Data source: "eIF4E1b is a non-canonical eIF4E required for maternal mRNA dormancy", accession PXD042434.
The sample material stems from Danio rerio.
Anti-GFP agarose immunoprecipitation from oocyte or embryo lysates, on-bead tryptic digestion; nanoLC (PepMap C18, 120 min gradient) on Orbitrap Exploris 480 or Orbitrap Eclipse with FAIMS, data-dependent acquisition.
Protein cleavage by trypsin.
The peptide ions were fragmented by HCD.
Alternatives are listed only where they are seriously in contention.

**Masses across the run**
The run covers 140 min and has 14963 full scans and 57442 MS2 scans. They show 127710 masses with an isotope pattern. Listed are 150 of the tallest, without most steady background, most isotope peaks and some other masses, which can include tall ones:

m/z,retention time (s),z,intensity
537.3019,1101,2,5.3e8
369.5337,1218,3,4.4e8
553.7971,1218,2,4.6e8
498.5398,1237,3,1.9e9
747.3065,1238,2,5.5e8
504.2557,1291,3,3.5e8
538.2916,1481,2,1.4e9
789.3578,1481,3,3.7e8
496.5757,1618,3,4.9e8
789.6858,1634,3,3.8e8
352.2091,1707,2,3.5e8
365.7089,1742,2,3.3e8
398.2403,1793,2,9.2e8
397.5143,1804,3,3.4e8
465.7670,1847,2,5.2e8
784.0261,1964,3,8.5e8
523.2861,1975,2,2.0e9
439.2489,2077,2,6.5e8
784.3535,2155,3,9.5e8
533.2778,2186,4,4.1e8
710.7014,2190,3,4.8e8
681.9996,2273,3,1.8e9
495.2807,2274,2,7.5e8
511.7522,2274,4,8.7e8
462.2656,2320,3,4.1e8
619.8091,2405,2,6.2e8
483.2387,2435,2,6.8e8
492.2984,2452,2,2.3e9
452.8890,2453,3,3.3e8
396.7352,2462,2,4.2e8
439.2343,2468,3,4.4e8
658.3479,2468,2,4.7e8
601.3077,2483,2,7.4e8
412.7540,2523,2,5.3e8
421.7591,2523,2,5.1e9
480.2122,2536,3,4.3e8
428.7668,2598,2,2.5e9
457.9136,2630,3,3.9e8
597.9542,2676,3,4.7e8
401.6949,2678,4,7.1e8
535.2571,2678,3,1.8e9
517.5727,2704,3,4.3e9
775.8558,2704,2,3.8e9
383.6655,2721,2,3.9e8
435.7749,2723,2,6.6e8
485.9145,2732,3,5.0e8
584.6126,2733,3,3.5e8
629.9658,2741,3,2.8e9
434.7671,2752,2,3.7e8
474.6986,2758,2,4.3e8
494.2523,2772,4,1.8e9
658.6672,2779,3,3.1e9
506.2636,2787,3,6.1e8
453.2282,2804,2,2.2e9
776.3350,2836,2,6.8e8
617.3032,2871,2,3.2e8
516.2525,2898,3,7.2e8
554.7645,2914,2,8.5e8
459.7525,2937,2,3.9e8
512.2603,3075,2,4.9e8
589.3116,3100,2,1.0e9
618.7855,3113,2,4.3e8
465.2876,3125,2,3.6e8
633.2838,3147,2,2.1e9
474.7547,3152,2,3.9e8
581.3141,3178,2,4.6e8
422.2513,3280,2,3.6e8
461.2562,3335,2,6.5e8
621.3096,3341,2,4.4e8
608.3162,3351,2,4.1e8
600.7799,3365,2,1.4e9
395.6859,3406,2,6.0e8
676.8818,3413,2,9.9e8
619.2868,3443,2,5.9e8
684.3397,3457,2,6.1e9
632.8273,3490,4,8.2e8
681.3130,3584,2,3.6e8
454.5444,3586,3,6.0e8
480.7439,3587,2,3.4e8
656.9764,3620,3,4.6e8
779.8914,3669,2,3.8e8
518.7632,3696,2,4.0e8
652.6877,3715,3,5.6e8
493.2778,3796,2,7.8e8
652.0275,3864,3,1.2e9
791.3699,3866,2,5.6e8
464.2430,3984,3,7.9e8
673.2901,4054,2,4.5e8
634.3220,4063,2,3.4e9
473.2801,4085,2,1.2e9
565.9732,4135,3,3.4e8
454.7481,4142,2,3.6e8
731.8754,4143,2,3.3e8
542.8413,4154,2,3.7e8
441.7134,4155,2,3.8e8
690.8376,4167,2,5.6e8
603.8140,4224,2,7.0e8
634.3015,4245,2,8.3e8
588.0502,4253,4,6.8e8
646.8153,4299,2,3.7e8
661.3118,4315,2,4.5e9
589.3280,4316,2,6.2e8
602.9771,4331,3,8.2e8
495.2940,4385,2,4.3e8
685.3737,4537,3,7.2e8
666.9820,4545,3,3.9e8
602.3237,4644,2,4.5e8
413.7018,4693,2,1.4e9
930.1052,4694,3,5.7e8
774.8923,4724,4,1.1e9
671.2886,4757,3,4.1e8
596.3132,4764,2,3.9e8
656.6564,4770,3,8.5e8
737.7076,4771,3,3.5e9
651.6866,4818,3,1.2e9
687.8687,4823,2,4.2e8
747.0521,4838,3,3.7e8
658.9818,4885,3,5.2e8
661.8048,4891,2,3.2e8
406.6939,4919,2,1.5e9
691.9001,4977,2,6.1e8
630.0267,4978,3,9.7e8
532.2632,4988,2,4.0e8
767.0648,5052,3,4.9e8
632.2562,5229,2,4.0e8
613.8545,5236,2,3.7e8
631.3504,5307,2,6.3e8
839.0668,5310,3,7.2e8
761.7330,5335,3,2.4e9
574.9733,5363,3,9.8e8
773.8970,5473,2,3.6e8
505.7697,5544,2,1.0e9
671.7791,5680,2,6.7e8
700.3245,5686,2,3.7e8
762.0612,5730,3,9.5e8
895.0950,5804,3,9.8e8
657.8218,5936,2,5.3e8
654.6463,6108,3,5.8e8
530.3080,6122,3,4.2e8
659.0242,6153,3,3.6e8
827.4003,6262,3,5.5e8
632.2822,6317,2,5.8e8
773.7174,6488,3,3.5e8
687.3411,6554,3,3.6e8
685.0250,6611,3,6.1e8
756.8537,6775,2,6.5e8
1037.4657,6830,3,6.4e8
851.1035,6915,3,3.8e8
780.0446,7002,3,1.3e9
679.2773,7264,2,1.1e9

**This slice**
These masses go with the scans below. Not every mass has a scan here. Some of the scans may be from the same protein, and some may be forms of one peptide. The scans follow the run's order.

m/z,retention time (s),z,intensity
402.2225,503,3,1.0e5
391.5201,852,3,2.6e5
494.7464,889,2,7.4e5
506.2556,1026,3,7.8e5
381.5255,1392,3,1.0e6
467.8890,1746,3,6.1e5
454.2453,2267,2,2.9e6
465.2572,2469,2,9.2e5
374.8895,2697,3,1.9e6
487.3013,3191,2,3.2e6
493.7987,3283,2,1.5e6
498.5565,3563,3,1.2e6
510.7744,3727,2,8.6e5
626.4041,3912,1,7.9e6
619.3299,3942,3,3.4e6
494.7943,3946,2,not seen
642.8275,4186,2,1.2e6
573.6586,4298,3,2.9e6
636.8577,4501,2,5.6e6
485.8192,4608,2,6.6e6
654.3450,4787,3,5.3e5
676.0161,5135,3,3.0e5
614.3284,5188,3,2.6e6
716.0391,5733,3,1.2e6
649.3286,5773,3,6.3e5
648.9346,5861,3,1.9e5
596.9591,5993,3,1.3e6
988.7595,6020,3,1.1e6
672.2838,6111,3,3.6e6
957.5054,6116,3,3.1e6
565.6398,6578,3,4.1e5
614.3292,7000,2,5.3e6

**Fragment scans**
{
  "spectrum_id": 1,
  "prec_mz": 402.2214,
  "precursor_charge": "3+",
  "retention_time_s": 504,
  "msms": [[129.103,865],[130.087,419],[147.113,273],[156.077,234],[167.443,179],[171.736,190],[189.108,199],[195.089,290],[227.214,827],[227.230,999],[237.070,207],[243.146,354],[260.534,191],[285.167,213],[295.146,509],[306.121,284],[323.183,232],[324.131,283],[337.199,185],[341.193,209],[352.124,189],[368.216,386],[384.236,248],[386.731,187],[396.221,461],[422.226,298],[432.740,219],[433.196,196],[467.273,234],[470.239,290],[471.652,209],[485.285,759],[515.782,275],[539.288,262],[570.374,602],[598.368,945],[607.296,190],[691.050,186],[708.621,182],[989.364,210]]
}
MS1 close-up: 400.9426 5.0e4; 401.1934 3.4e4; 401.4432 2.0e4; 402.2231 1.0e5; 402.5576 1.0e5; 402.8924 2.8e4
Possible sequences:
#1 RQVTLHEGHK (good)
Protein: Cadherin-1 (cdh1, Q90Z37)
Identified fragments: y1 +K (147.113), y3 +GH (341.193), y4 +E (470.239), y5 +H (607.296), b2 +RQ (285.167), b3 +V (384.236), b4 +T (485.285), b4++ (243.146), b5 +L (598.368), b6++ +H (368.216), b7++ +E (432.740), y1-H2O (129.103), y1-NH3 (130.087), y3-H2O (323.183), y5-H2O++ (295.146), y9-H2O++ (515.782), b4-H2O (467.273), a5 (570.374), parent-H2O+++ (396.221), internal-GH (195.089), internal-HEG-H2O (306.121), internal-HEG (324.131)

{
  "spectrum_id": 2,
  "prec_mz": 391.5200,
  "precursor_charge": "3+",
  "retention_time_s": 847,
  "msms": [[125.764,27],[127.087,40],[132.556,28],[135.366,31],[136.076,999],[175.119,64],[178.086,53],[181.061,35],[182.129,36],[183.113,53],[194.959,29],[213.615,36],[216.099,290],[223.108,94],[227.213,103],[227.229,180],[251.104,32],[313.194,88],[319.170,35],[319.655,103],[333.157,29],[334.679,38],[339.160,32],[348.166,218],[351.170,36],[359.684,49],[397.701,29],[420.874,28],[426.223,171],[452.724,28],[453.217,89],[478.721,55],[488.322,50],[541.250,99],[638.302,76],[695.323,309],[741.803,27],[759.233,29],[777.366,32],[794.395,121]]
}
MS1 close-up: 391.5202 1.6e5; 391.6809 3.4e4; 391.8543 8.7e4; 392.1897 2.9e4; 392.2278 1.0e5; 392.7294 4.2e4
Possible sequences:
#1 YSQVGPDHNR (firm)
Protein: RNA helicase (dhx9, A0A8M1P3F9)
Identified fragments: y1 +R (175.119), y3 +HN (426.223), y3++ (213.615), y4 +D (541.250), y5 +P (638.302), y5++ (319.655), y6 +G (695.323), y6++ (348.166), y7 +V (794.395), y7++ (397.701), b2 +YS (251.104), y6-H2O++ (339.160), y7-NH3 (777.366), y8-H2O++ (452.724), y8-NH3++ (453.217), a2 (223.108), a3 (351.170), internal-SQ (216.099), Imm-Y (136.076)

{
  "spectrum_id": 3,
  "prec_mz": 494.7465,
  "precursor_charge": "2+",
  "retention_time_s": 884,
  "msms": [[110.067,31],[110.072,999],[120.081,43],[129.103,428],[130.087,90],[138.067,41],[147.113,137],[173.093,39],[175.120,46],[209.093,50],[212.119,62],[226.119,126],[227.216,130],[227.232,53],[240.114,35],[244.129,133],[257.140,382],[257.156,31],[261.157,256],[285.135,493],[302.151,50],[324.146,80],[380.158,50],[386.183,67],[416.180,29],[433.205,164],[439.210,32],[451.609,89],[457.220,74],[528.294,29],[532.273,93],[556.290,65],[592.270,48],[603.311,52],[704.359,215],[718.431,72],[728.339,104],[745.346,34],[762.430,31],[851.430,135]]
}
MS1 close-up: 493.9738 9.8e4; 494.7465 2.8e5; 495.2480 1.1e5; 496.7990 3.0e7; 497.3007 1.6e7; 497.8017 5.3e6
Possible sequences:
#1 HFTAVGDNK (firm)
Protein: Voltage-gated hydrogen channel 1 (hvcn1, Q6DHQ1)
Identified fragments: y1 +K (147.113), y2 +N (261.157), y4 +GD (433.205), y5 +V (532.273), y6 +A (603.311), y7 +T (704.359), y8 +F (851.430), b2 +HF (285.135), b3 +T (386.183), b4 +A (457.220), b5 +V (556.290), b7 +GD (728.339), y1-H2O (129.103), y1-NH3 (130.087), y2-NH3 (244.129), y4-NH3 (416.180), b4-H2O (439.210), a2 (257.140), a5 (528.294), internal-TA (173.093), Imm-H (110.072), Imm-F (120.081)

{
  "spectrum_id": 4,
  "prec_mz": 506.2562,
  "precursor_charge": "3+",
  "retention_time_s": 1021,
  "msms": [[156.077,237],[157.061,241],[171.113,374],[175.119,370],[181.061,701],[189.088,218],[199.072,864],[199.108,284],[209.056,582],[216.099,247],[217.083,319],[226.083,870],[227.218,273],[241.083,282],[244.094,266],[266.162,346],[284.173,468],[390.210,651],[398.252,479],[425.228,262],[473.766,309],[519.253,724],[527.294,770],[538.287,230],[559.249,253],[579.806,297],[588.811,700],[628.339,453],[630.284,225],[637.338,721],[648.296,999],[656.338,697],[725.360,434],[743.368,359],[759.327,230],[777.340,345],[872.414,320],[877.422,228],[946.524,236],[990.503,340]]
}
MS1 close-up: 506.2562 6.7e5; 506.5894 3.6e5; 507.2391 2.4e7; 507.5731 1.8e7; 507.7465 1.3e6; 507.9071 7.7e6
Possible sequences:
#1 ENPTEANHQVLHK (good)
Protein: Importin-4 (ipo4, F1QIP3)
Identified fragments: y2 +HK (284.173), y8 (946.524), y8++ (473.766), y9++ +E (538.287), y10++ +T (588.811), y11++ +P (637.338), y11+++ (425.228), b2 +EN (244.094), y2-H2O (266.162), y10-H2O++ (579.806), y11-H2O++ (628.339), b2-H2O (226.083), a2 (216.099)
Likely also present: RQLEESEEESQR [z=3] - y1 (175.119), y3 (390.210), b3 (398.252), y4 (519.253), b4 (527.294), y5 (648.296), b5 (656.338), b6 (743.368), y6 (777.340), b7 (872.414)

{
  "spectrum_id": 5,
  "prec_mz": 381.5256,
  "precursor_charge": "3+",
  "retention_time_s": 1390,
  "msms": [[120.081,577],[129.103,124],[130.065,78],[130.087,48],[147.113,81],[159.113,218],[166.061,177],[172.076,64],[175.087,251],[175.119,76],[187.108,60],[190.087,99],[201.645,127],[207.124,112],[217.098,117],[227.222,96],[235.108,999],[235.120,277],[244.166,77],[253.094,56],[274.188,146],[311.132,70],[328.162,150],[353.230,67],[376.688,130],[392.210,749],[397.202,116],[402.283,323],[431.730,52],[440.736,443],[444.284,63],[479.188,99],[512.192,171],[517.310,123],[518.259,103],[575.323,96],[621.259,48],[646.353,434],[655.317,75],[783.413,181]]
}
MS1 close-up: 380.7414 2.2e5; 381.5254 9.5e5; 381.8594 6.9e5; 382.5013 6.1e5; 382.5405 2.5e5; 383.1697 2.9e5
Possible sequences:
#1 DFPHEDVRK (firm)
Protein: Importin-4 (ipo4, F1QIP3)
Identified fragments: y1 +K (147.113), y3 +VR (402.283), y3++ (201.645), y4 +D (517.310), y5 +E (646.353), y6 +H (783.413), y6++ (392.210), y7++ +P (440.736), y1-H2O (129.103), y1-NH3 (130.087), y7-H2O++ (431.730), a2 (235.108), internal-PH-CO (207.124), internal-PH (235.120), internal-PHED (479.188), Imm-F (120.081)

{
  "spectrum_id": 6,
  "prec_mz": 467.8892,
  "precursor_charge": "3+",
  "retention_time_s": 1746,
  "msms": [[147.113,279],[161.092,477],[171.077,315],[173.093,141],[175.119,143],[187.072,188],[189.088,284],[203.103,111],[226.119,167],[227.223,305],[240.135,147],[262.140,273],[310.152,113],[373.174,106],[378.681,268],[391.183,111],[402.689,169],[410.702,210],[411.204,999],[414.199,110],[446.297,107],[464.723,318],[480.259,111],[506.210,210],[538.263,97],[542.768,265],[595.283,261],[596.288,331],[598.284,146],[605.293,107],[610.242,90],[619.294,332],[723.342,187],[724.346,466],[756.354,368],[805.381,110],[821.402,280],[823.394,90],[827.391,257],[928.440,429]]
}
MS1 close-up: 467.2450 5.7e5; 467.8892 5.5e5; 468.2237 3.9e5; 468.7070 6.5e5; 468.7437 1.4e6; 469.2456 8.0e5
Possible sequences:
#1 STEGVTAHLDEDK (firm)
Protein: Importin-4 (ipo4, F1QIP3)
Identified fragments: y1 +K (147.113), y2 +D (262.140), y3 +E (391.183), y4 +D (506.210), y5 +L (619.294), y5++ (310.152), y6 +H (756.354), y6++ (378.681), y7 +A (827.391), y7++ (414.199), y8 +T (928.440), y8++ (464.723), y10++ +GV (542.768), b2 +ST (189.088), y3-H2O (373.174), y11-H2O++ (598.284), b2-H2O (171.077), a2 (161.092), internal-TA (173.093), internal-EG (187.072)

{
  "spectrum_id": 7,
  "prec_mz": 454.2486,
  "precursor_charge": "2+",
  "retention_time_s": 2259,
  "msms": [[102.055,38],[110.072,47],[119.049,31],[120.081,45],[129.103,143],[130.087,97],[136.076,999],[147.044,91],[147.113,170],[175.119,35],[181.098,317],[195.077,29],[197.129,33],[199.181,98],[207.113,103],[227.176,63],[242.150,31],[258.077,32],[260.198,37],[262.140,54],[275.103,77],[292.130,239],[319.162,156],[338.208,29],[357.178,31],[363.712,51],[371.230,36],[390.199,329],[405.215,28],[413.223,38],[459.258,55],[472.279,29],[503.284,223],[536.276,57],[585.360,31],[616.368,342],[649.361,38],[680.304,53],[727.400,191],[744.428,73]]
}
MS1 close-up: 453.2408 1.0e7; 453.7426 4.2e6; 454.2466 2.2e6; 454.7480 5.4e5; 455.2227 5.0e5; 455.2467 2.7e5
Possible sequences:
#1 YQIIAGDK (firm)
Protein: Cadherin-1 (cdh1, Q90Z37)
Identified fragments: y1 +K (147.113), y2 +D (262.140), y3 +G (319.162), y4 +A (390.199), y5 +I (503.284), y6 +I (616.368), y7 +Q (744.428), b2 +YQ (292.130), b3 +I (405.215), y1-H2O (129.103), y1-NH3 (130.087), y7-NH3 (727.400), y7-H2O++ (363.712), b2-NH3 (275.103), internal-II-CO (199.181), internal-II (227.176), internal-QI (242.150), internal-IAGD (357.178), Imm-Y (136.076)

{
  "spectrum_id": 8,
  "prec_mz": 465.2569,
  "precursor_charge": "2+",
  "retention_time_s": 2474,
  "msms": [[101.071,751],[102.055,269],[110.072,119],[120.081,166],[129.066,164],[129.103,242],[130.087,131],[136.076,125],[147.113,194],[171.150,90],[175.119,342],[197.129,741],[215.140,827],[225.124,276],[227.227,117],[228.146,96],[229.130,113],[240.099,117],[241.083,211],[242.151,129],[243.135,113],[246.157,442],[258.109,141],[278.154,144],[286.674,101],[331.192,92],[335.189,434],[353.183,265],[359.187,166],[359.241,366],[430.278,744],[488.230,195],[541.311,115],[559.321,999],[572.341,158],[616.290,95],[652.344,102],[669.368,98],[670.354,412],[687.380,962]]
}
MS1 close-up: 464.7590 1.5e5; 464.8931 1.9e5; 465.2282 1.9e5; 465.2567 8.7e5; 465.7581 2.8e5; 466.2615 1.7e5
Possible sequences:
#1 ELQAEIAR (good)
#2 ELQEAIAR (speculative)
Two adjacent residues could be the other way round.
Protein: Kinesin family member 16Bb (kif16bb, F1RCT7)
Identified fragments for the first candidate: y1 +R (175.119), y2 +A (246.157), y3 +I (359.241), y5 +AE (559.321), y6 +Q (687.380), b2 +EL (243.135), y2-H2O (228.146), y2-NH3 (229.130), y5-H2O (541.311), y6-H2O (669.368), y6-NH3 (670.354), y6-H2O++ (335.189), b2-H2O (225.124), b3-H2O (353.183), a1 (102.055), a2 (215.140), internal-LQ (242.151), Imm-Q (101.071)

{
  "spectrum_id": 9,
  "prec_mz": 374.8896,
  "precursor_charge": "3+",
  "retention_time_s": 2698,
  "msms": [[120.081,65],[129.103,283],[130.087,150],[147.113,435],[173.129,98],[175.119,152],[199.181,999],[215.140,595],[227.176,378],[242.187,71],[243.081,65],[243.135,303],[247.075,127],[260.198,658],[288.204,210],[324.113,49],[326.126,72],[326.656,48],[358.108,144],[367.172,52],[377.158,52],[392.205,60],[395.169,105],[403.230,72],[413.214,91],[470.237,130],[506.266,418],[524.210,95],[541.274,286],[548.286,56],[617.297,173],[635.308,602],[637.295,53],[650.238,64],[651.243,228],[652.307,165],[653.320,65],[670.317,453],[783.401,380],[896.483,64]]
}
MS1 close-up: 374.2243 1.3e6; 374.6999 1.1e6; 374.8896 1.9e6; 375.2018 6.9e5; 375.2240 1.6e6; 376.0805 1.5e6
Possible sequences:
#1 ILLLEAGHEK (firm)
Protein: Ubiquinone biosynthesis monooxygenase COQ6, mitochondrial (coq6, F1RAX8)
Identified fragments: y1 +K (147.113), y3 +HE (413.214), y4 +G (470.237), y5 +A (541.274), y6 +E (670.317), y7 +L (783.401), y7++ (392.205), y8 +L (896.483), b2 +IL (227.176), y1-H2O (129.103), y1-NH3 (130.087), y6-H2O (652.307), y6-H2O++ (326.656), a2 (199.181), internal-LE-CO (215.140), internal-LE (243.135), internal-EAGH (395.169)

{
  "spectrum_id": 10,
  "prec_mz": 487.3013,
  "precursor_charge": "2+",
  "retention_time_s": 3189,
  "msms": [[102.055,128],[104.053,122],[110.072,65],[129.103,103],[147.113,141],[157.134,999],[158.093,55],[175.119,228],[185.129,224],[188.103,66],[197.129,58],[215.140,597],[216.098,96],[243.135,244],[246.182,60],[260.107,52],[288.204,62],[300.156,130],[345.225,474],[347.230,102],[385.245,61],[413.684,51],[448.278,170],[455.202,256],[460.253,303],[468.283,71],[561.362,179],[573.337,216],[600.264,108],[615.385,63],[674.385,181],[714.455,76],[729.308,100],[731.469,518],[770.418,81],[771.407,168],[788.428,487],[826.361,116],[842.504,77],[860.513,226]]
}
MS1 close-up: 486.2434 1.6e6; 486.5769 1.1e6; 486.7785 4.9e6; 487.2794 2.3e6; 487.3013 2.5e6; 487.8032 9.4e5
Possible sequences:
#1 LEGIITTVK (firm)
Protein: Cadherin-1 (cdh1, Q90Z37)
Identified fragments: y1 +K (147.113), y2 +V (246.182), y3 +T (347.230), y4 +T (448.278), y5 +I (561.362), y7 +GI (731.469), y8 +E (860.513), b2 +LE (243.135), b3 +G (300.156), y1-H2O (129.103), y8-H2O (842.504), a2 (215.140), internal-GIIT (385.245), Imm-E (102.055)

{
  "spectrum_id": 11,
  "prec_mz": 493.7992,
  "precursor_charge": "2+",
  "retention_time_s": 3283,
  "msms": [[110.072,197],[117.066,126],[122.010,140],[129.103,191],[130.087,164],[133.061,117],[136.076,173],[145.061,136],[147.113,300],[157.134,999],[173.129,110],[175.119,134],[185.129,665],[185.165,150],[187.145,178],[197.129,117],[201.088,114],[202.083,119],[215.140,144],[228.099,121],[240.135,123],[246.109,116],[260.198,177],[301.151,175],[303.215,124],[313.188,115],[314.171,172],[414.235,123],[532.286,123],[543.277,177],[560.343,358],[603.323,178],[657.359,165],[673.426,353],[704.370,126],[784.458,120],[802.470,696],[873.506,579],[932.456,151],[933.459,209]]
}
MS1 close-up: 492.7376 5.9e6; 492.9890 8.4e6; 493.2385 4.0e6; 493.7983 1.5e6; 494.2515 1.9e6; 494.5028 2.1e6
Possible sequences:
#1 LAEISNVIK (firm)
Protein: Importin-4 (ipo4, F1QIP3)
Identified fragments: y1 +K (147.113), y2 +I (260.198), y5 +SNV (560.343), y6 +I (673.426), y7 +E (802.470), y8 +A (873.506), b2 +LA (185.129), b3 +E (314.171), y1-H2O (129.103), y1-NH3 (130.087), y7-H2O (784.458), a2 (157.134), internal-AE (201.088), internal-SN (202.083), internal-SNV (301.151), internal-ISNV (414.235)

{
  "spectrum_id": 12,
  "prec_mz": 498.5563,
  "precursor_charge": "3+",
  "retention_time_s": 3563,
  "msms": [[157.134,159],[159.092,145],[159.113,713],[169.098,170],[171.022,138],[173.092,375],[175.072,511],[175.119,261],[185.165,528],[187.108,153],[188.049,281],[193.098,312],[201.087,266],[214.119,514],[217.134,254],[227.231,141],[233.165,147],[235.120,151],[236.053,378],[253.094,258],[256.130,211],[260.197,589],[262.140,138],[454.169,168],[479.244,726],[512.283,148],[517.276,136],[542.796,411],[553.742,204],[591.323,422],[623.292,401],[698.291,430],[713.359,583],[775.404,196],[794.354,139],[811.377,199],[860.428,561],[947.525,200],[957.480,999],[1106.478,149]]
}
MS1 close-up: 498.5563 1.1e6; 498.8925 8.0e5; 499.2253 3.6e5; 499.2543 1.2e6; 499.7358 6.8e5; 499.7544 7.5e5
Possible sequences:
#1 SSVNC[+45.9877]PFSNHDLK (good)
Protein: RNA helicase (dhx9, A0A8M1P3F9)
Identified fragments: y2 +LK (260.197), y4 +HD (512.283), y6 +SN (713.359), y7 +F (860.428), y8 +P (957.480), y8++ (479.244), y9 +C[+45.9877] (1106.478), y9++ (553.742), b2 +SS (175.072), b3-H2O (256.130), internal-SNHD (454.169), internal-PFSNHD (698.291)

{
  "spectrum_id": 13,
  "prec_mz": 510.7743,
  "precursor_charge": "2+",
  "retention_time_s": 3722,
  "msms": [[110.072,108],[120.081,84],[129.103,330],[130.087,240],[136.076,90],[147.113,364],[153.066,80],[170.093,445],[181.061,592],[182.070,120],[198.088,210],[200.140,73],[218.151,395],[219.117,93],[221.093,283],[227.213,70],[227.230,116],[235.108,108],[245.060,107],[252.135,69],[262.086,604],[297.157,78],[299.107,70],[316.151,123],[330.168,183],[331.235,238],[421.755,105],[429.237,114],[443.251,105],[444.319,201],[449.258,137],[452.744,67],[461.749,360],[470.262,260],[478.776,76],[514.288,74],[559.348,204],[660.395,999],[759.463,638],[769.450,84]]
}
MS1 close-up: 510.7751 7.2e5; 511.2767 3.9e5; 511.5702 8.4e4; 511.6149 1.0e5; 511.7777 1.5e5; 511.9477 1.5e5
Possible sequences:
#1 NM(+15.99)VTDLLAK (firm)
Protein: Receptor expression-enhancing protein 5 (reep5, Q6PBX9)
Identified fragments: y1 +K (147.113), y2 +A (218.151), y3 +L (331.235), y4 +L (444.319), y5 +D (559.348), y6 +T (660.395), y7 +V (759.463), b2 +NM(+15.99) (262.086), y1-H2O (129.103), y1-NH3 (130.087), y2-H2O (200.140), b2-CH4SO (198.088), b2-NH3 (245.060), b3-CH4SO (297.157), parent-CH4SO++ (478.776), internal-VTD (316.151), internal-TDL (330.168), internal-VTDL (429.237), internal-TDLL (443.251)

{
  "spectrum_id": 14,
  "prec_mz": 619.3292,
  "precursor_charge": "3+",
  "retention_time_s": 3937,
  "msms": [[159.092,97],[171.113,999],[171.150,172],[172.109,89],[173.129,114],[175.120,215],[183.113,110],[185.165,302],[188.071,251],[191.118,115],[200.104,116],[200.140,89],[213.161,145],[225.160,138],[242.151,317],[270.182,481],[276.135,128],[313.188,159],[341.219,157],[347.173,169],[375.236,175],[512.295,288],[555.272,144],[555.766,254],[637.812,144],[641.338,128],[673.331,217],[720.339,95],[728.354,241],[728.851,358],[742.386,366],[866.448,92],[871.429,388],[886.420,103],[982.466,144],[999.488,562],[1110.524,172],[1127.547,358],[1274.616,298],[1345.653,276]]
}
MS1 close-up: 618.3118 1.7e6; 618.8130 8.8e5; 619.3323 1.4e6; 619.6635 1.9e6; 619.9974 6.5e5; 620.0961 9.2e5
Possible sequences:
#1 AVVLQAFQQETEHTVR (firm)
Protein: Importin-4 (ipo4, F1QIP3)
Identified fragments: y1 +R (175.120), y3 +TV (375.236), y4 +H (512.295), y5 +E (641.338), y6 +T (742.386), y7 +E (871.429), y8 +Q (999.488), y9 +Q (1127.547), y10 +F (1274.616), y10++ (637.812), y11 +A (1345.653), y11++ (673.331), b2 +AV (171.113), b3 +V (270.182), y8-NH3 (982.466), y9-NH3 (1110.524), y9-H2O++ (555.272), y9-NH3++ (555.766), y12-H2O++ (728.354), y12-NH3++ (728.851), internal-QA-CO (172.109), internal-VL-CO (185.165), internal-QA (200.104), internal-VL (213.161), internal-LQ (242.151), internal-FQ (276.135), internal-LQA (313.188), internal-VLQ (341.219), internal-QAF (347.173)

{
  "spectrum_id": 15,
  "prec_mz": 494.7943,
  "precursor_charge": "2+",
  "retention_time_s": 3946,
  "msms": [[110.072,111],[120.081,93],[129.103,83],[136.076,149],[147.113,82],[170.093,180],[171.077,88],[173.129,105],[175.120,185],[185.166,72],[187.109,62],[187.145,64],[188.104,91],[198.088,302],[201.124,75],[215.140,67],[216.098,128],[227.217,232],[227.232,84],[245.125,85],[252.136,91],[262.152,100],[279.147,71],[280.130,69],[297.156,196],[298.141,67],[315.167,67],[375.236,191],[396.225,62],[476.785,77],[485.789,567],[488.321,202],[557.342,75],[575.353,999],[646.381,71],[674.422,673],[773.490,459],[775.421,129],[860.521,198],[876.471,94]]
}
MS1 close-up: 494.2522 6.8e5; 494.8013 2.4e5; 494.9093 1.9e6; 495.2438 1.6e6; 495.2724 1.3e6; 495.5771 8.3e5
Possible sequences:
#1 QSVVSLLSR (firm)
Protein: NXPE family member 3 isoform X1 (si:ch211-157j23.2, A0A8M9PUA2)
Identified fragments: y1 +R (175.120), y2 +S (262.152), y3 +L (375.236), y4 +L (488.321), y5 +S (575.353), y6 +V (674.422), y7 +V (773.490), y8 +S (860.521), b2 +QS (216.098), b3 +V (315.167), y2-NH3 (245.125), y5-H2O (557.342), b2-H2O (198.088), b3-H2O (297.156), b3-NH3 (298.141), b4-H2O (396.225), a2 (188.104), parent-H2O++ (485.789), internal-SL-CO (173.129), internal-SV (187.109), internal-SL (201.124)

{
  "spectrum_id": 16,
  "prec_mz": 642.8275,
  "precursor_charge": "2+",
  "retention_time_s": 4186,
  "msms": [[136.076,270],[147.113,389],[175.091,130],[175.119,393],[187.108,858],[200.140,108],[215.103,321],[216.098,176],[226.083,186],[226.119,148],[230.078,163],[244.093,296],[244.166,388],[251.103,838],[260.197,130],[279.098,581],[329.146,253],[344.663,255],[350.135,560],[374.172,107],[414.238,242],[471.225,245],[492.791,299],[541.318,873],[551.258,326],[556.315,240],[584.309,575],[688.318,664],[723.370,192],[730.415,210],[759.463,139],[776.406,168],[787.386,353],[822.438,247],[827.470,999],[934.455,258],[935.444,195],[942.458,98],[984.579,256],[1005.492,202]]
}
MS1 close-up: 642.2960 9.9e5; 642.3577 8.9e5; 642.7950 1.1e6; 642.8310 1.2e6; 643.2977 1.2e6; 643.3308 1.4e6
Possible sequences:
#1 DVNEPPEFIPK (firm)
Protein: Cadherin-1 (cdh1, Q90Z37)
Identified fragments: y1 +K (147.113), y2 +P (244.166), y6 (730.415), y7 +P (827.470), y7++ (414.238), b2 +DV (215.103), b3 +N (329.146), a2 (187.108), internal-PEF (374.172), internal-PPEF (471.225), internal-PPEFI (584.309)

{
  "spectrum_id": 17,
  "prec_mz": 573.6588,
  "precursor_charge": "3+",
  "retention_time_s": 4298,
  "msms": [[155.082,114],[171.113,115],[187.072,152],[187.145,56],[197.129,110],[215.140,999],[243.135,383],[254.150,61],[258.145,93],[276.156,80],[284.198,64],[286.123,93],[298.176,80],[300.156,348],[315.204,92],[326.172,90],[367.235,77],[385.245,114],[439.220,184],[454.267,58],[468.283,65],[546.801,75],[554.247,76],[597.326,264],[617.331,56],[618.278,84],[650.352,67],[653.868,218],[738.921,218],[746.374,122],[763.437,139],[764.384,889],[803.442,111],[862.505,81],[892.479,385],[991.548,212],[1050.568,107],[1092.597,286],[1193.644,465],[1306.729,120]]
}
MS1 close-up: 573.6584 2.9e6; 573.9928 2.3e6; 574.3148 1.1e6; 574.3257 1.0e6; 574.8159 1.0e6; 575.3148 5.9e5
Compared with scan 10, this peptide measures about 745.37 Da heavier. Shared peaks include scan 10's b2 and b3. Moved by the same mass: that scan's y1 to 892.479 (y7 here), y2 to 991.548 (y8 here), y3 to 1092.597 (y9 here), y4 to 1193.644 (y10 here), y5 to 1306.729 (y11 here).
Possible sequences:
#1 LEGIITTVKPLDYEK (firm)
Protein: Cadherin-1 (cdh1, Q90Z37)
Identified fragments: y2 +EK (276.156), y3 +Y (439.220), y4 +D (554.247), y6 +PL (764.384), y7 +K (892.479), y8 +V (991.548), y9 +T (1092.597), y9++ (546.801), y10 +T (1193.644), y10++ (597.326), y11 +I (1306.729), y11++ (653.868), y13++ +GI (738.921), y14++ +E (803.442), b2 +LE (243.135), b3 +G (300.156), y2-H2O (258.145), y6-H2O (746.374), a2 (215.140), internal-GI (171.113), internal-EG (187.072), internal-GII (284.198), internal-PLD (326.172), internal-GIIT (385.245), internal-KPLD (454.267), internal-PLDYE (618.278)

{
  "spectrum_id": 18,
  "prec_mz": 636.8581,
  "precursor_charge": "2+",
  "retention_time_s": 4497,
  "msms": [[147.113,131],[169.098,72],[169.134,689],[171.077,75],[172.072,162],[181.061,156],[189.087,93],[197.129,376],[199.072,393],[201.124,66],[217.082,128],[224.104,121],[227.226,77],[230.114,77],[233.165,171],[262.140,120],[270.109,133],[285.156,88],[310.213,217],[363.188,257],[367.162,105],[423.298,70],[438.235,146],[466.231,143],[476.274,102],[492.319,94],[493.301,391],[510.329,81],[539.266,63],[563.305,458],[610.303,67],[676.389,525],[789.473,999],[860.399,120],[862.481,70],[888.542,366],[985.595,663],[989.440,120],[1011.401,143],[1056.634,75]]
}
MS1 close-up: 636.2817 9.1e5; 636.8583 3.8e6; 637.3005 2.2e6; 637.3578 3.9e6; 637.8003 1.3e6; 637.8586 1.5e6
Possible sequences:
#1 ESAPVLLSITDK (firm)
Protein: Cadherin-1 (cdh1, Q90Z37)
Identified fragments: y1 +K (147.113), y2 +D (262.140), y3 +T (363.188), y4 +I (476.274), y5 +S (563.305), y6 +L (676.389), y7 +L (789.473), y8 +V (888.542), y9 +P (985.595), y9++ (493.301), y10 +A (1056.634), b2 +ES (217.082), b2-H2O (199.072), b3-H2O (270.109), b4-H2O (367.162), b5-H2O (466.231), a2 (189.087), internal-AP (169.098), internal-PV-CO (169.134), internal-PV (197.129), internal-LS (201.124), internal-PVL (310.213), internal-PVLL (423.298), internal-PVLLS (510.329)
Likely also present: NGLESYAFNMK [z=2] - b2 (172.072), b3 (285.156), y4 (539.266), y5 (610.303), y7 (860.399), y8 (989.440)

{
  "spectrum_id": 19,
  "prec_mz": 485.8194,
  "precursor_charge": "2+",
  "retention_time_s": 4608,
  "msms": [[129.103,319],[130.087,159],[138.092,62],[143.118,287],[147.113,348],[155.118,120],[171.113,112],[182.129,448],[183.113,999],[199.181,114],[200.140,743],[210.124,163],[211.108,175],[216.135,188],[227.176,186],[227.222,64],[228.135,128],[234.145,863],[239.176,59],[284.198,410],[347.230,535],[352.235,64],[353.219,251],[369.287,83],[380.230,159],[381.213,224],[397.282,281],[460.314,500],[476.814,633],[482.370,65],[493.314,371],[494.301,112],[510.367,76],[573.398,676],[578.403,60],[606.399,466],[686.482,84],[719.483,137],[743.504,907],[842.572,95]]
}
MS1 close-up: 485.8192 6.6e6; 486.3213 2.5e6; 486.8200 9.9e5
Possible sequences:
#1 QVGLLLLSK (firm)
Protein: Importin-4 (ipo4, F1QIP3)
Identified fragments: y1 +K (147.113), y2 +S (234.145), y3 +L (347.230), y4 +L (460.314), y5 +L (573.398), y6 +L (686.482), y7 +G (743.504), y8 +V (842.572), b2 +QV (228.135), y1-H2O (129.103), y1-NH3 (130.087), y2-H2O (216.135), b2-H2O (210.124), b2-NH3 (211.108), b4-H2O (380.230), b4-NH3 (381.213), b5-H2O (493.314), b5-NH3 (494.301), b6-H2O (606.399), b7-H2O (719.483), a2 (200.140), parent-H2O++ (476.814), internal-GL-CO (143.118), internal-GL (171.113), internal-LL-CO (199.181), internal-LL (227.176), internal-GLL (284.198), internal-GLLL (397.282)

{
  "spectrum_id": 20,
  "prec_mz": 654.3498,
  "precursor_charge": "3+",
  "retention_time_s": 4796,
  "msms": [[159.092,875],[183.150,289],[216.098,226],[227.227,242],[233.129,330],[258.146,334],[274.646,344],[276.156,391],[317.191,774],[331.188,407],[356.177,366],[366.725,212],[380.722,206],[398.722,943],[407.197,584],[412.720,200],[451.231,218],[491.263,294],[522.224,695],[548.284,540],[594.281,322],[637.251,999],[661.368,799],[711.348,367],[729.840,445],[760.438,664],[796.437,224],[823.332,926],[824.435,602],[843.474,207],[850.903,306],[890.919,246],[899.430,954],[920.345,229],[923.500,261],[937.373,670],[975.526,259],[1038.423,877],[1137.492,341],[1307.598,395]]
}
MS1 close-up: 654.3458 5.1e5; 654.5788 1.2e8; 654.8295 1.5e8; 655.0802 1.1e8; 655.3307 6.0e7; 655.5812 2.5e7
Possible sequences: unidentified

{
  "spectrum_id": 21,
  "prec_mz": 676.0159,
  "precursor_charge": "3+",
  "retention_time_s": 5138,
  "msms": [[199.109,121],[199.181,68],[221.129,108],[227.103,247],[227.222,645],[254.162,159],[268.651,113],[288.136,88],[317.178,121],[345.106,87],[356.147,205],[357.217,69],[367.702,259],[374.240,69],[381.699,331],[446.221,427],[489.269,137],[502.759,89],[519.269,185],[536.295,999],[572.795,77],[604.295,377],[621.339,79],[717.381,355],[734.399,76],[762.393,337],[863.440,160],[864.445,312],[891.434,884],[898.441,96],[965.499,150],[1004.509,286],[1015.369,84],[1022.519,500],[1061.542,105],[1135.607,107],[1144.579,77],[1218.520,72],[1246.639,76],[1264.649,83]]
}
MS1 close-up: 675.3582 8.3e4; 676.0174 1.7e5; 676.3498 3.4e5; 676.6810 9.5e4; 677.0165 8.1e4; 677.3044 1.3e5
Possible sequences:
#1 PRPANPEEIGTFIDDNLK (firm)
Protein: Cadherin-1 (cdh1, Q90Z37)
Identified fragments: y3 +NLK (374.240), y4 +D (489.269), y5 +D (604.295), y6 +I (717.381), y7 +F (864.445), y8 +T (965.499), y9 +G (1022.519), y10 +I (1135.607), y11 +E (1264.649), b2 +PR (254.162), b5 +PAN (536.295), b5++ (268.651), b6++ +P (317.178), b7 +E (762.393), b7++ (381.699), b8 +E (891.434), b8++ (446.221), b9++ +I (502.759), b10 +G (1061.542), y3-NH3 (357.217), y11-H2O (1246.639), b5-NH3 (519.269), b11-H2O (1144.579), b11-H2O++ (572.795), a7 (734.399), a8 (863.440), internal-PE-CO (199.109), internal-PE (227.103), internal-DDN (345.106), internal-PEE (356.147)

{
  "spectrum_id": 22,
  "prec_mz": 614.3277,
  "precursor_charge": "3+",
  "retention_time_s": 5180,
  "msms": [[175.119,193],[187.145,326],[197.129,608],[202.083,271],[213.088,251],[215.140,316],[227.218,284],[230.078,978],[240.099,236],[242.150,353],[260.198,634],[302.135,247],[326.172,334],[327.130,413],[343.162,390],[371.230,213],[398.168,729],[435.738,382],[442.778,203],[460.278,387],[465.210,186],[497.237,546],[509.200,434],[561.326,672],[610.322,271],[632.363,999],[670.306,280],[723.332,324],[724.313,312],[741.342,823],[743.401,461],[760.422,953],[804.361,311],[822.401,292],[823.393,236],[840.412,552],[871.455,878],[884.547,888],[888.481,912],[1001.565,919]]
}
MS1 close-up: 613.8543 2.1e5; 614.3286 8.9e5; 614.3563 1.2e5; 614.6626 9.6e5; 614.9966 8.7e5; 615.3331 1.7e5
Possible sequences:
#1 LTEPDNAVIQQATAELK (firm)
Protein: Importin-4 (ipo4, F1QIP3)
Identified fragments: y2 +LK (260.198), y4 +AE (460.278), y5 +T (561.326), y6 +A (632.363), y7 +Q (760.422), y8 +Q (888.481), y9 +I (1001.565), b2 +LT (215.140), b6 (670.306), b7 +A (741.342), b8 +V (840.412), y3-H2O (371.230), y7-NH3 (743.401), y8-NH3 (871.455), y8-H2O++ (435.738), b2-H2O (197.129), b3-H2O (326.172), b7-H2O (723.332), b7-NH3 (724.313), b8-H2O (822.401), b8-NH3 (823.393), a2 (187.145), internal-DN-CO (202.083), internal-PD (213.088), internal-DN (230.078), internal-IQ (242.150), internal-TAE (302.135), internal-PDN (327.130), internal-PDNA (398.168), internal-PDNAV (497.237), internal-PDNAVI (610.322)

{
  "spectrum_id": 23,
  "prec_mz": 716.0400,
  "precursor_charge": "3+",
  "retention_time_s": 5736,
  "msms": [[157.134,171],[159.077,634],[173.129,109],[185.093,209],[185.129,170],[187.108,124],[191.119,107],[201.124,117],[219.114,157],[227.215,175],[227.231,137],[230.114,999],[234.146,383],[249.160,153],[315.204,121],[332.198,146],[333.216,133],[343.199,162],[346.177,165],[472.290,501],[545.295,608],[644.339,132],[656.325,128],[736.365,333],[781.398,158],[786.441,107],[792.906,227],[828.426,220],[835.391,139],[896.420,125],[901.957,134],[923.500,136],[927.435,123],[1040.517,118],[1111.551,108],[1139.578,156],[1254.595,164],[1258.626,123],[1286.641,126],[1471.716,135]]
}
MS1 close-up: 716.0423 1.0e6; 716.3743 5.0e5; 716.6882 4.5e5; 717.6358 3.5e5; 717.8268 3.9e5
Possible sequences:
#1 SAALFALGQFSEHLQPDVSK as its M+1 isotope (firm)
Protein: Importin-4 (ipo4, F1QIP3)
Identified fragments: y2 +SK (234.146), y3 +V (333.216), y5 +PD (545.295), y7 +LQ (786.441), y8 +H (923.500), y10 +SE (1139.578), y11 +F (1286.641), y13 +GQ (1471.716), y13++ (736.365), y14++ +L (792.906), y15++ +A (828.426), y16++ +F (901.957), b2 +SA (159.077), b3 +A (230.114), b4 +L (343.199), y3-H2O (315.204), y6-NH3 (656.325), internal-AL-CO (157.134), internal-AL (185.129), internal-VS (187.108), internal-FA-CO (191.119), internal-FA (219.114), internal-ALF (332.198)

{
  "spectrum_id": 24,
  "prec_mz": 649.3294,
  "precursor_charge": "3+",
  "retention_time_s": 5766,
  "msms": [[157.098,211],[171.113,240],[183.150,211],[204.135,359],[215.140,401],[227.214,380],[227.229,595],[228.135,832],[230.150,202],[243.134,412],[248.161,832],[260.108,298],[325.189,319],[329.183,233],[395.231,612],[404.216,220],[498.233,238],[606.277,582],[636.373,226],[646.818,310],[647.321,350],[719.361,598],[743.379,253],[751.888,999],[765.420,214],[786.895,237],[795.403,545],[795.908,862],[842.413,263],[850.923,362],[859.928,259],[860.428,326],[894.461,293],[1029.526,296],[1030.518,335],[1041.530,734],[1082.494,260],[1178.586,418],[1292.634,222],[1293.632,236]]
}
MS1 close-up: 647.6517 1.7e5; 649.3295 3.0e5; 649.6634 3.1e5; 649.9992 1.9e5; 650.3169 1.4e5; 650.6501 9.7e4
Possible sequences:
#1 GGLESPLNHFEEQLFTK (firm)
Protein: NXPE family member 3 isoform X1 (si:ch211-157j23.2, A0A8M9PUA2)
Identified fragments: y2 +TK (248.161), y3 +F (395.231), y5 +QL (636.373), y6 +E (765.420), y7 +E (894.461), y8 +F (1041.530), y9 +H (1178.586), y10 +N (1292.634), y10++ (646.818), y12++ +PL (751.888), y13++ +S (795.403), y14++ +E (859.928), b3 +GGL (228.135), y2-H2O (230.150), y12-NH3++ (743.379), y13-NH3++ (786.895), y14-H2O++ (850.923), internal-GL (171.113), internal-LE-CO (215.140), internal-LE (243.134), internal-PLN (325.189), y10++ 13C (647.321), y13++ 13C (795.908), y14++ 13C (860.428), y10 13C (1293.632)

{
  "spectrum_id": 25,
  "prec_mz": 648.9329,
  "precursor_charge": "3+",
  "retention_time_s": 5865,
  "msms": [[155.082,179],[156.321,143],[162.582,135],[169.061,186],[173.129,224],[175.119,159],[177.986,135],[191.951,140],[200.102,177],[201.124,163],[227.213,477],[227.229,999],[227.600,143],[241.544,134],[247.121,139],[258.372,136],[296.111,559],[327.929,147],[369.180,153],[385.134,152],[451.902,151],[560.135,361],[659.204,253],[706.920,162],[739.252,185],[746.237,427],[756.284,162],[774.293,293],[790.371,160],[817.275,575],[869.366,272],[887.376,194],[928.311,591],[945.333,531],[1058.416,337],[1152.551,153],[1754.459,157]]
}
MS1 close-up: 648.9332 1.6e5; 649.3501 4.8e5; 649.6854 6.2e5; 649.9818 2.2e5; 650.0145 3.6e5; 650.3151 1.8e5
Possible sequences:
#1 EGESQENIIQASVC[+45.9877]DC[+45.9877]K (good)
Protein: Cadherin-1 (cdh1, Q90Z37)
Identified fragments: y2 +C[+45.9877]K (296.111), y4 +C[+45.9877]D (560.135), y5 +V (659.204), y6 +S (746.237), y7 +A (817.275), y8 +Q (945.333), y9 +I (1058.416), b7 (774.293), b8 +I (887.376), y8-NH3 (928.311), b2-H2O (169.061), b4-H2O (385.134), b7-H2O (756.284), b8-H2O (869.366), internal-QA (200.102)

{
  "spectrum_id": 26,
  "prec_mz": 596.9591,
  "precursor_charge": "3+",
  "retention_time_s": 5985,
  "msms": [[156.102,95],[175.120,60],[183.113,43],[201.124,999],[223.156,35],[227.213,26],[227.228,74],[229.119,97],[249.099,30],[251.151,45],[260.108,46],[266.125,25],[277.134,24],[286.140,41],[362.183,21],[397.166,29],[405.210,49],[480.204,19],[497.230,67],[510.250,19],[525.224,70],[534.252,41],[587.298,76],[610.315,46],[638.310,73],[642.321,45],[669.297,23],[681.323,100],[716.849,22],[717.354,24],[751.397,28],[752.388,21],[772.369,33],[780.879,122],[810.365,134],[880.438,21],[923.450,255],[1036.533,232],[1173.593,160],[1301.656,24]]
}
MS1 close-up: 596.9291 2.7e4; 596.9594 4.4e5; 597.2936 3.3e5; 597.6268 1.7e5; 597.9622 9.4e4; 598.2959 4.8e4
Possible sequences:
#1 DIGAMQHLLEFETER (firm)
Protein: Ubiquinone biosynthesis monooxygenase COQ6, mitochondrial (coq6, F1RAX8)
Identified fragments: y1 +R (175.120), y3 +TE (405.210), y4 +E (534.252), y5 +F (681.323), y6 +E (810.365), y7 +L (923.450), y8 +L (1036.533), y9 +H (1173.593), y9++ (587.298), y10 +Q (1301.656), y11++ +M (716.849), y13++ +GA (780.879), b2 +DI (229.119), b3 +G (286.140), y10-H2O++ (642.321), y13-NH3++ (772.369), a2 (201.124), internal-HL-CO (223.156), internal-HL (251.151), internal-MQ (260.108), internal-QH (266.125), internal-MQH (397.166), internal-MQHL (510.250), y11++ 13C (717.354)

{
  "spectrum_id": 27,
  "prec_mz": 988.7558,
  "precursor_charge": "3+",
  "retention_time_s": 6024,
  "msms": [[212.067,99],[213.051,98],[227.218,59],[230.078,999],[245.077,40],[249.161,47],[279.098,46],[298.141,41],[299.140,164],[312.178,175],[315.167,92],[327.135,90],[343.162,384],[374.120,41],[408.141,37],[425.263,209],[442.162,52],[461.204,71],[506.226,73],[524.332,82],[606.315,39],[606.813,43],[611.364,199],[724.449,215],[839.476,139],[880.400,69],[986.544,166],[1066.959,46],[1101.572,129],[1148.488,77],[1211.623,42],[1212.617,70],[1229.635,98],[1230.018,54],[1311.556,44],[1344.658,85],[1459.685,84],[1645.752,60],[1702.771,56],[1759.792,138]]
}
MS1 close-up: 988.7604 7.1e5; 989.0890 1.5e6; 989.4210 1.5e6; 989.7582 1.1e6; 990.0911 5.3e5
Possible sequences:
#1 DNIYYYDEEGGGEDDQDFDLSVLHR (firm)
Protein: Cadherin-1 (cdh1, Q90Z37)
Identified fragments: y2 +HR (312.178), y3 +L (425.263), y4 +V (524.332), y5 +S (611.364), y6 +L (724.449), y7 +D (839.476), y8 +F (986.544), y9 +D (1101.572), y10 +Q (1229.635), y11 +D (1344.658), y12 +D (1459.685), y14 +GE (1645.752), y15 +G (1702.771), y16 +G (1759.792), y16++ (880.400), y19++ +DEE (1066.959), y20++ +Y (1148.488), y21++ +Y (1230.018), y22++ +Y (1311.556), b2 +DN (230.078), b3 +I (343.162), b4 +Y (506.226), y10-H2O (1211.623), y10-H2O++ (606.315), b2-H2O (212.067), b2-NH3 (213.051), a3 (315.167), internal-DE (245.077), internal-YD (279.098), internal-YY-CO (299.140), internal-YY (327.135), internal-DEE (374.120), internal-YDE (408.141), internal-YYD (442.162), y10-H2O++ 13C (606.813)

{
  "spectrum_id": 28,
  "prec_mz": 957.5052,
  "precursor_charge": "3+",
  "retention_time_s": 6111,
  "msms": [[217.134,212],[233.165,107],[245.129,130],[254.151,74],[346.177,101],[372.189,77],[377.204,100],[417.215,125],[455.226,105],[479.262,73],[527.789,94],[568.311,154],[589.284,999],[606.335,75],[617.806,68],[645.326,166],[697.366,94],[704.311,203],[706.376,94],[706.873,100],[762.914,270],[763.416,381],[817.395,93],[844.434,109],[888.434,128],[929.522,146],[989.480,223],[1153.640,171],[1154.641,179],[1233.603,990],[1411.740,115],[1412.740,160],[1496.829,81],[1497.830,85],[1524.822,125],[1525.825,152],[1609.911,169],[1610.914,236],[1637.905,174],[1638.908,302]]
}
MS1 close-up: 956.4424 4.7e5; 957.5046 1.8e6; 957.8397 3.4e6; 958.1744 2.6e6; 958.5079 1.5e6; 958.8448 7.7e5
Possible sequences:
#1 FISRPENLPVGSNLIPFTAIDPDTEK (firm)
Protein: Cadherin-1 (cdh1, Q90Z37)
Identified fragments: y3 +TEK (377.204), y5 +PD (589.284), y6 +D (704.311), y7 +I (817.395), y8 +A (888.434), y9 +T (989.480), y11 +PF (1233.603), b7 (844.434), b8++ +L (479.262), b9++ +P (527.789), b10 +V (1153.640), b13 +GSN (1411.740), b13++ (706.376), b14 +L (1524.822), b14++ (762.914), b15 +I (1637.905), b13-H2O++ (697.366), a2 (233.165), a14 (1496.829), a15 (1609.911), internal-PF-CO (217.134), internal-PF (245.129), internal-PVG (254.151), internal-PFT (346.177), internal-GSNL (372.189), internal-PFTA (417.215), internal-PVGSN (455.226), internal-PVGSNL (568.311), internal-PFTAID (645.326), b13++ 13C (706.873), b14++ 13C (763.416), b10 13C (1154.641), b13 13C (1412.740), a14 13C (1497.830), b14 13C (1525.825), a15 13C (1610.914), b15 13C (1638.908)

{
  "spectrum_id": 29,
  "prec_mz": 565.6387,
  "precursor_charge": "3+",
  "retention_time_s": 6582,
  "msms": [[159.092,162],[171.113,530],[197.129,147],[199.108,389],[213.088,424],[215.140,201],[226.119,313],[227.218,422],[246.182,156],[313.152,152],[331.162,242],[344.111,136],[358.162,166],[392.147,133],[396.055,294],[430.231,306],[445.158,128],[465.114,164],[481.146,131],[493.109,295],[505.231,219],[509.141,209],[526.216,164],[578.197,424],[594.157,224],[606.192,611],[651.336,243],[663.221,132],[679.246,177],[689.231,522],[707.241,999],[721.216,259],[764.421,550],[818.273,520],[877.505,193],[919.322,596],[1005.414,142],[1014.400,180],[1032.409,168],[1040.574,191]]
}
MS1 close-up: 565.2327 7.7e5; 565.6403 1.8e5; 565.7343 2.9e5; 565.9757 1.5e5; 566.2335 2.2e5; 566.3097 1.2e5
Possible sequences:
#1 TTQVPQYILDEFIK (good)
Protein: RNA helicase (dhx9, A0A8M1P3F9)
Identified fragments: y5 (651.336), y6 +L (764.421), y7 +I (877.505), y8 +Y (1040.574), b3 +TTQ (331.162), b4 +V (430.231), b3-H2O (313.152)

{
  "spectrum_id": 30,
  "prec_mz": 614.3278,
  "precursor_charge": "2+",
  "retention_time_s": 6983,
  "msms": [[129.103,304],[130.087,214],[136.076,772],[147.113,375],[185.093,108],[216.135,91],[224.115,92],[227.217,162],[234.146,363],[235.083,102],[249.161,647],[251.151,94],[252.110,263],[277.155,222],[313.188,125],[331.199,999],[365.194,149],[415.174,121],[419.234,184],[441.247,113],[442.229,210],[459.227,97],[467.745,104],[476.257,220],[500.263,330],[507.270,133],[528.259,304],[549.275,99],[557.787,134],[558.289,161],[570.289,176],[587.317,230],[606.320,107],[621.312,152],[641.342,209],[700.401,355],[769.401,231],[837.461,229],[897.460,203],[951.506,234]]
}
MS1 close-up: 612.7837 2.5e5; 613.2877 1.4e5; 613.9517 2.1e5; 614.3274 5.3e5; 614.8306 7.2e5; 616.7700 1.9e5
Possible sequences: unknown

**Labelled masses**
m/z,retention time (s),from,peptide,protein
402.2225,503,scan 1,RQVTLHEGHK,cdh1
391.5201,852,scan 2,YSQVGPDHNR,dhx9
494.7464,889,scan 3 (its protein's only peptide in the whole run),HFTAVGDNK,hvcn1 (rests on one peptide)
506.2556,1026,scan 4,ENPTEANHQVLHK,ipo4
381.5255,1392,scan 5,DFPHEDVRK,ipo4
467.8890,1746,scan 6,STEGVTAHLDEDK,ipo4
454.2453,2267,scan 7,YQIIAGDK,cdh1
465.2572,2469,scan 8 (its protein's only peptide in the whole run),ELQAEIAR,kif16bb (rests on one peptide)
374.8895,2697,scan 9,ILLLEAGHEK,coq6
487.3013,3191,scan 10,LEGIITTVK,cdh1
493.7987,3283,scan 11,LAEISNVIK,ipo4
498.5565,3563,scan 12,SSVNC[+45.9877]PFSNHDLK,dhx9
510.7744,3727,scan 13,NM(+15.99)VTDLLAK,reep5
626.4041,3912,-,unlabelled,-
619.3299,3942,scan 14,AVVLQAFQQETEHTVR,ipo4
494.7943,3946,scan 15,QSVVSLLSR,si:ch211-157j23.2
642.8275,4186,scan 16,DVNEPPEFIPK,cdh1
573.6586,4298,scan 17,LEGIITTVKPLDYEK,cdh1
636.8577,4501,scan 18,ESAPVLLSITDK,cdh1
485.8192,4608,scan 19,QVGLLLLSK,ipo4
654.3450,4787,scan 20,unlabelled,-
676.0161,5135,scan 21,PRPANPEEIGTFIDDNLK,cdh1
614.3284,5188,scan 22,LTEPDNAVIQQATAELK,ipo4
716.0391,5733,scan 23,SAALFALGQFSEHLQPDVSK as its M+1 isotope,ipo4
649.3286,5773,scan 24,GGLESPLNHFEEQLFTK,si:ch211-157j23.2
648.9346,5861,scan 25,EGESQENIIQASVC[+45.9877]DC[+45.9877]K,cdh1
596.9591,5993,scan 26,DIGAMQHLLEFETER,coq6
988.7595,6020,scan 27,DNIYYYDEEGGGEDDQDFDLSVLHR,cdh1
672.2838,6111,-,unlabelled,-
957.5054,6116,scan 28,FISRPENLPVGSNLIPFTAIDPDTEK,cdh1
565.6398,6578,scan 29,TTQVPQYILDEFIK,dhx9
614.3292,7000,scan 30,unlabelled,-

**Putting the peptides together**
- Scans 1, 7, 10, 16, 17, 18, 21, 25, 27 and 28: 10 peptides of Cadherin-1 (cdh1, Q90Z37). These scans cover residues 88-97, 399-406, 419-433, 466-476, 479-504, 592-603, 658-674, 733-757 and 782-799 of its 864 residues.
- Scans 2, 12 and 29: 3 peptides of RNA helicase (dhx9, A0A8M1P3F9). These scans cover residues 207-216, 425-438 and 1031-1043 of its 1270 residues.
- Scans 4, 5, 6, 11, 14, 19, 22 and 23: 8 peptides of Importin-4 (ipo4, F1QIP3). These scans cover residues 12-28, 81-96, 135-143, 406-425, 613-625, 705-713, 732-744 and 791-799 of its 1085 residues.
- Scans 9 and 26: 2 peptides of Ubiquinone biosynthesis monooxygenase COQ6, mitochondrial (coq6, F1RAX8). These scans cover residues 80-89 and 418-432 of its 484 residues.
- Scans 15 and 24: 2 peptides of NXPE family member 3 isoform X1 (si:ch211-157j23.2, A0A8M9PUA2). These scans cover residues 261-277 and 456-464 of its 546 residues.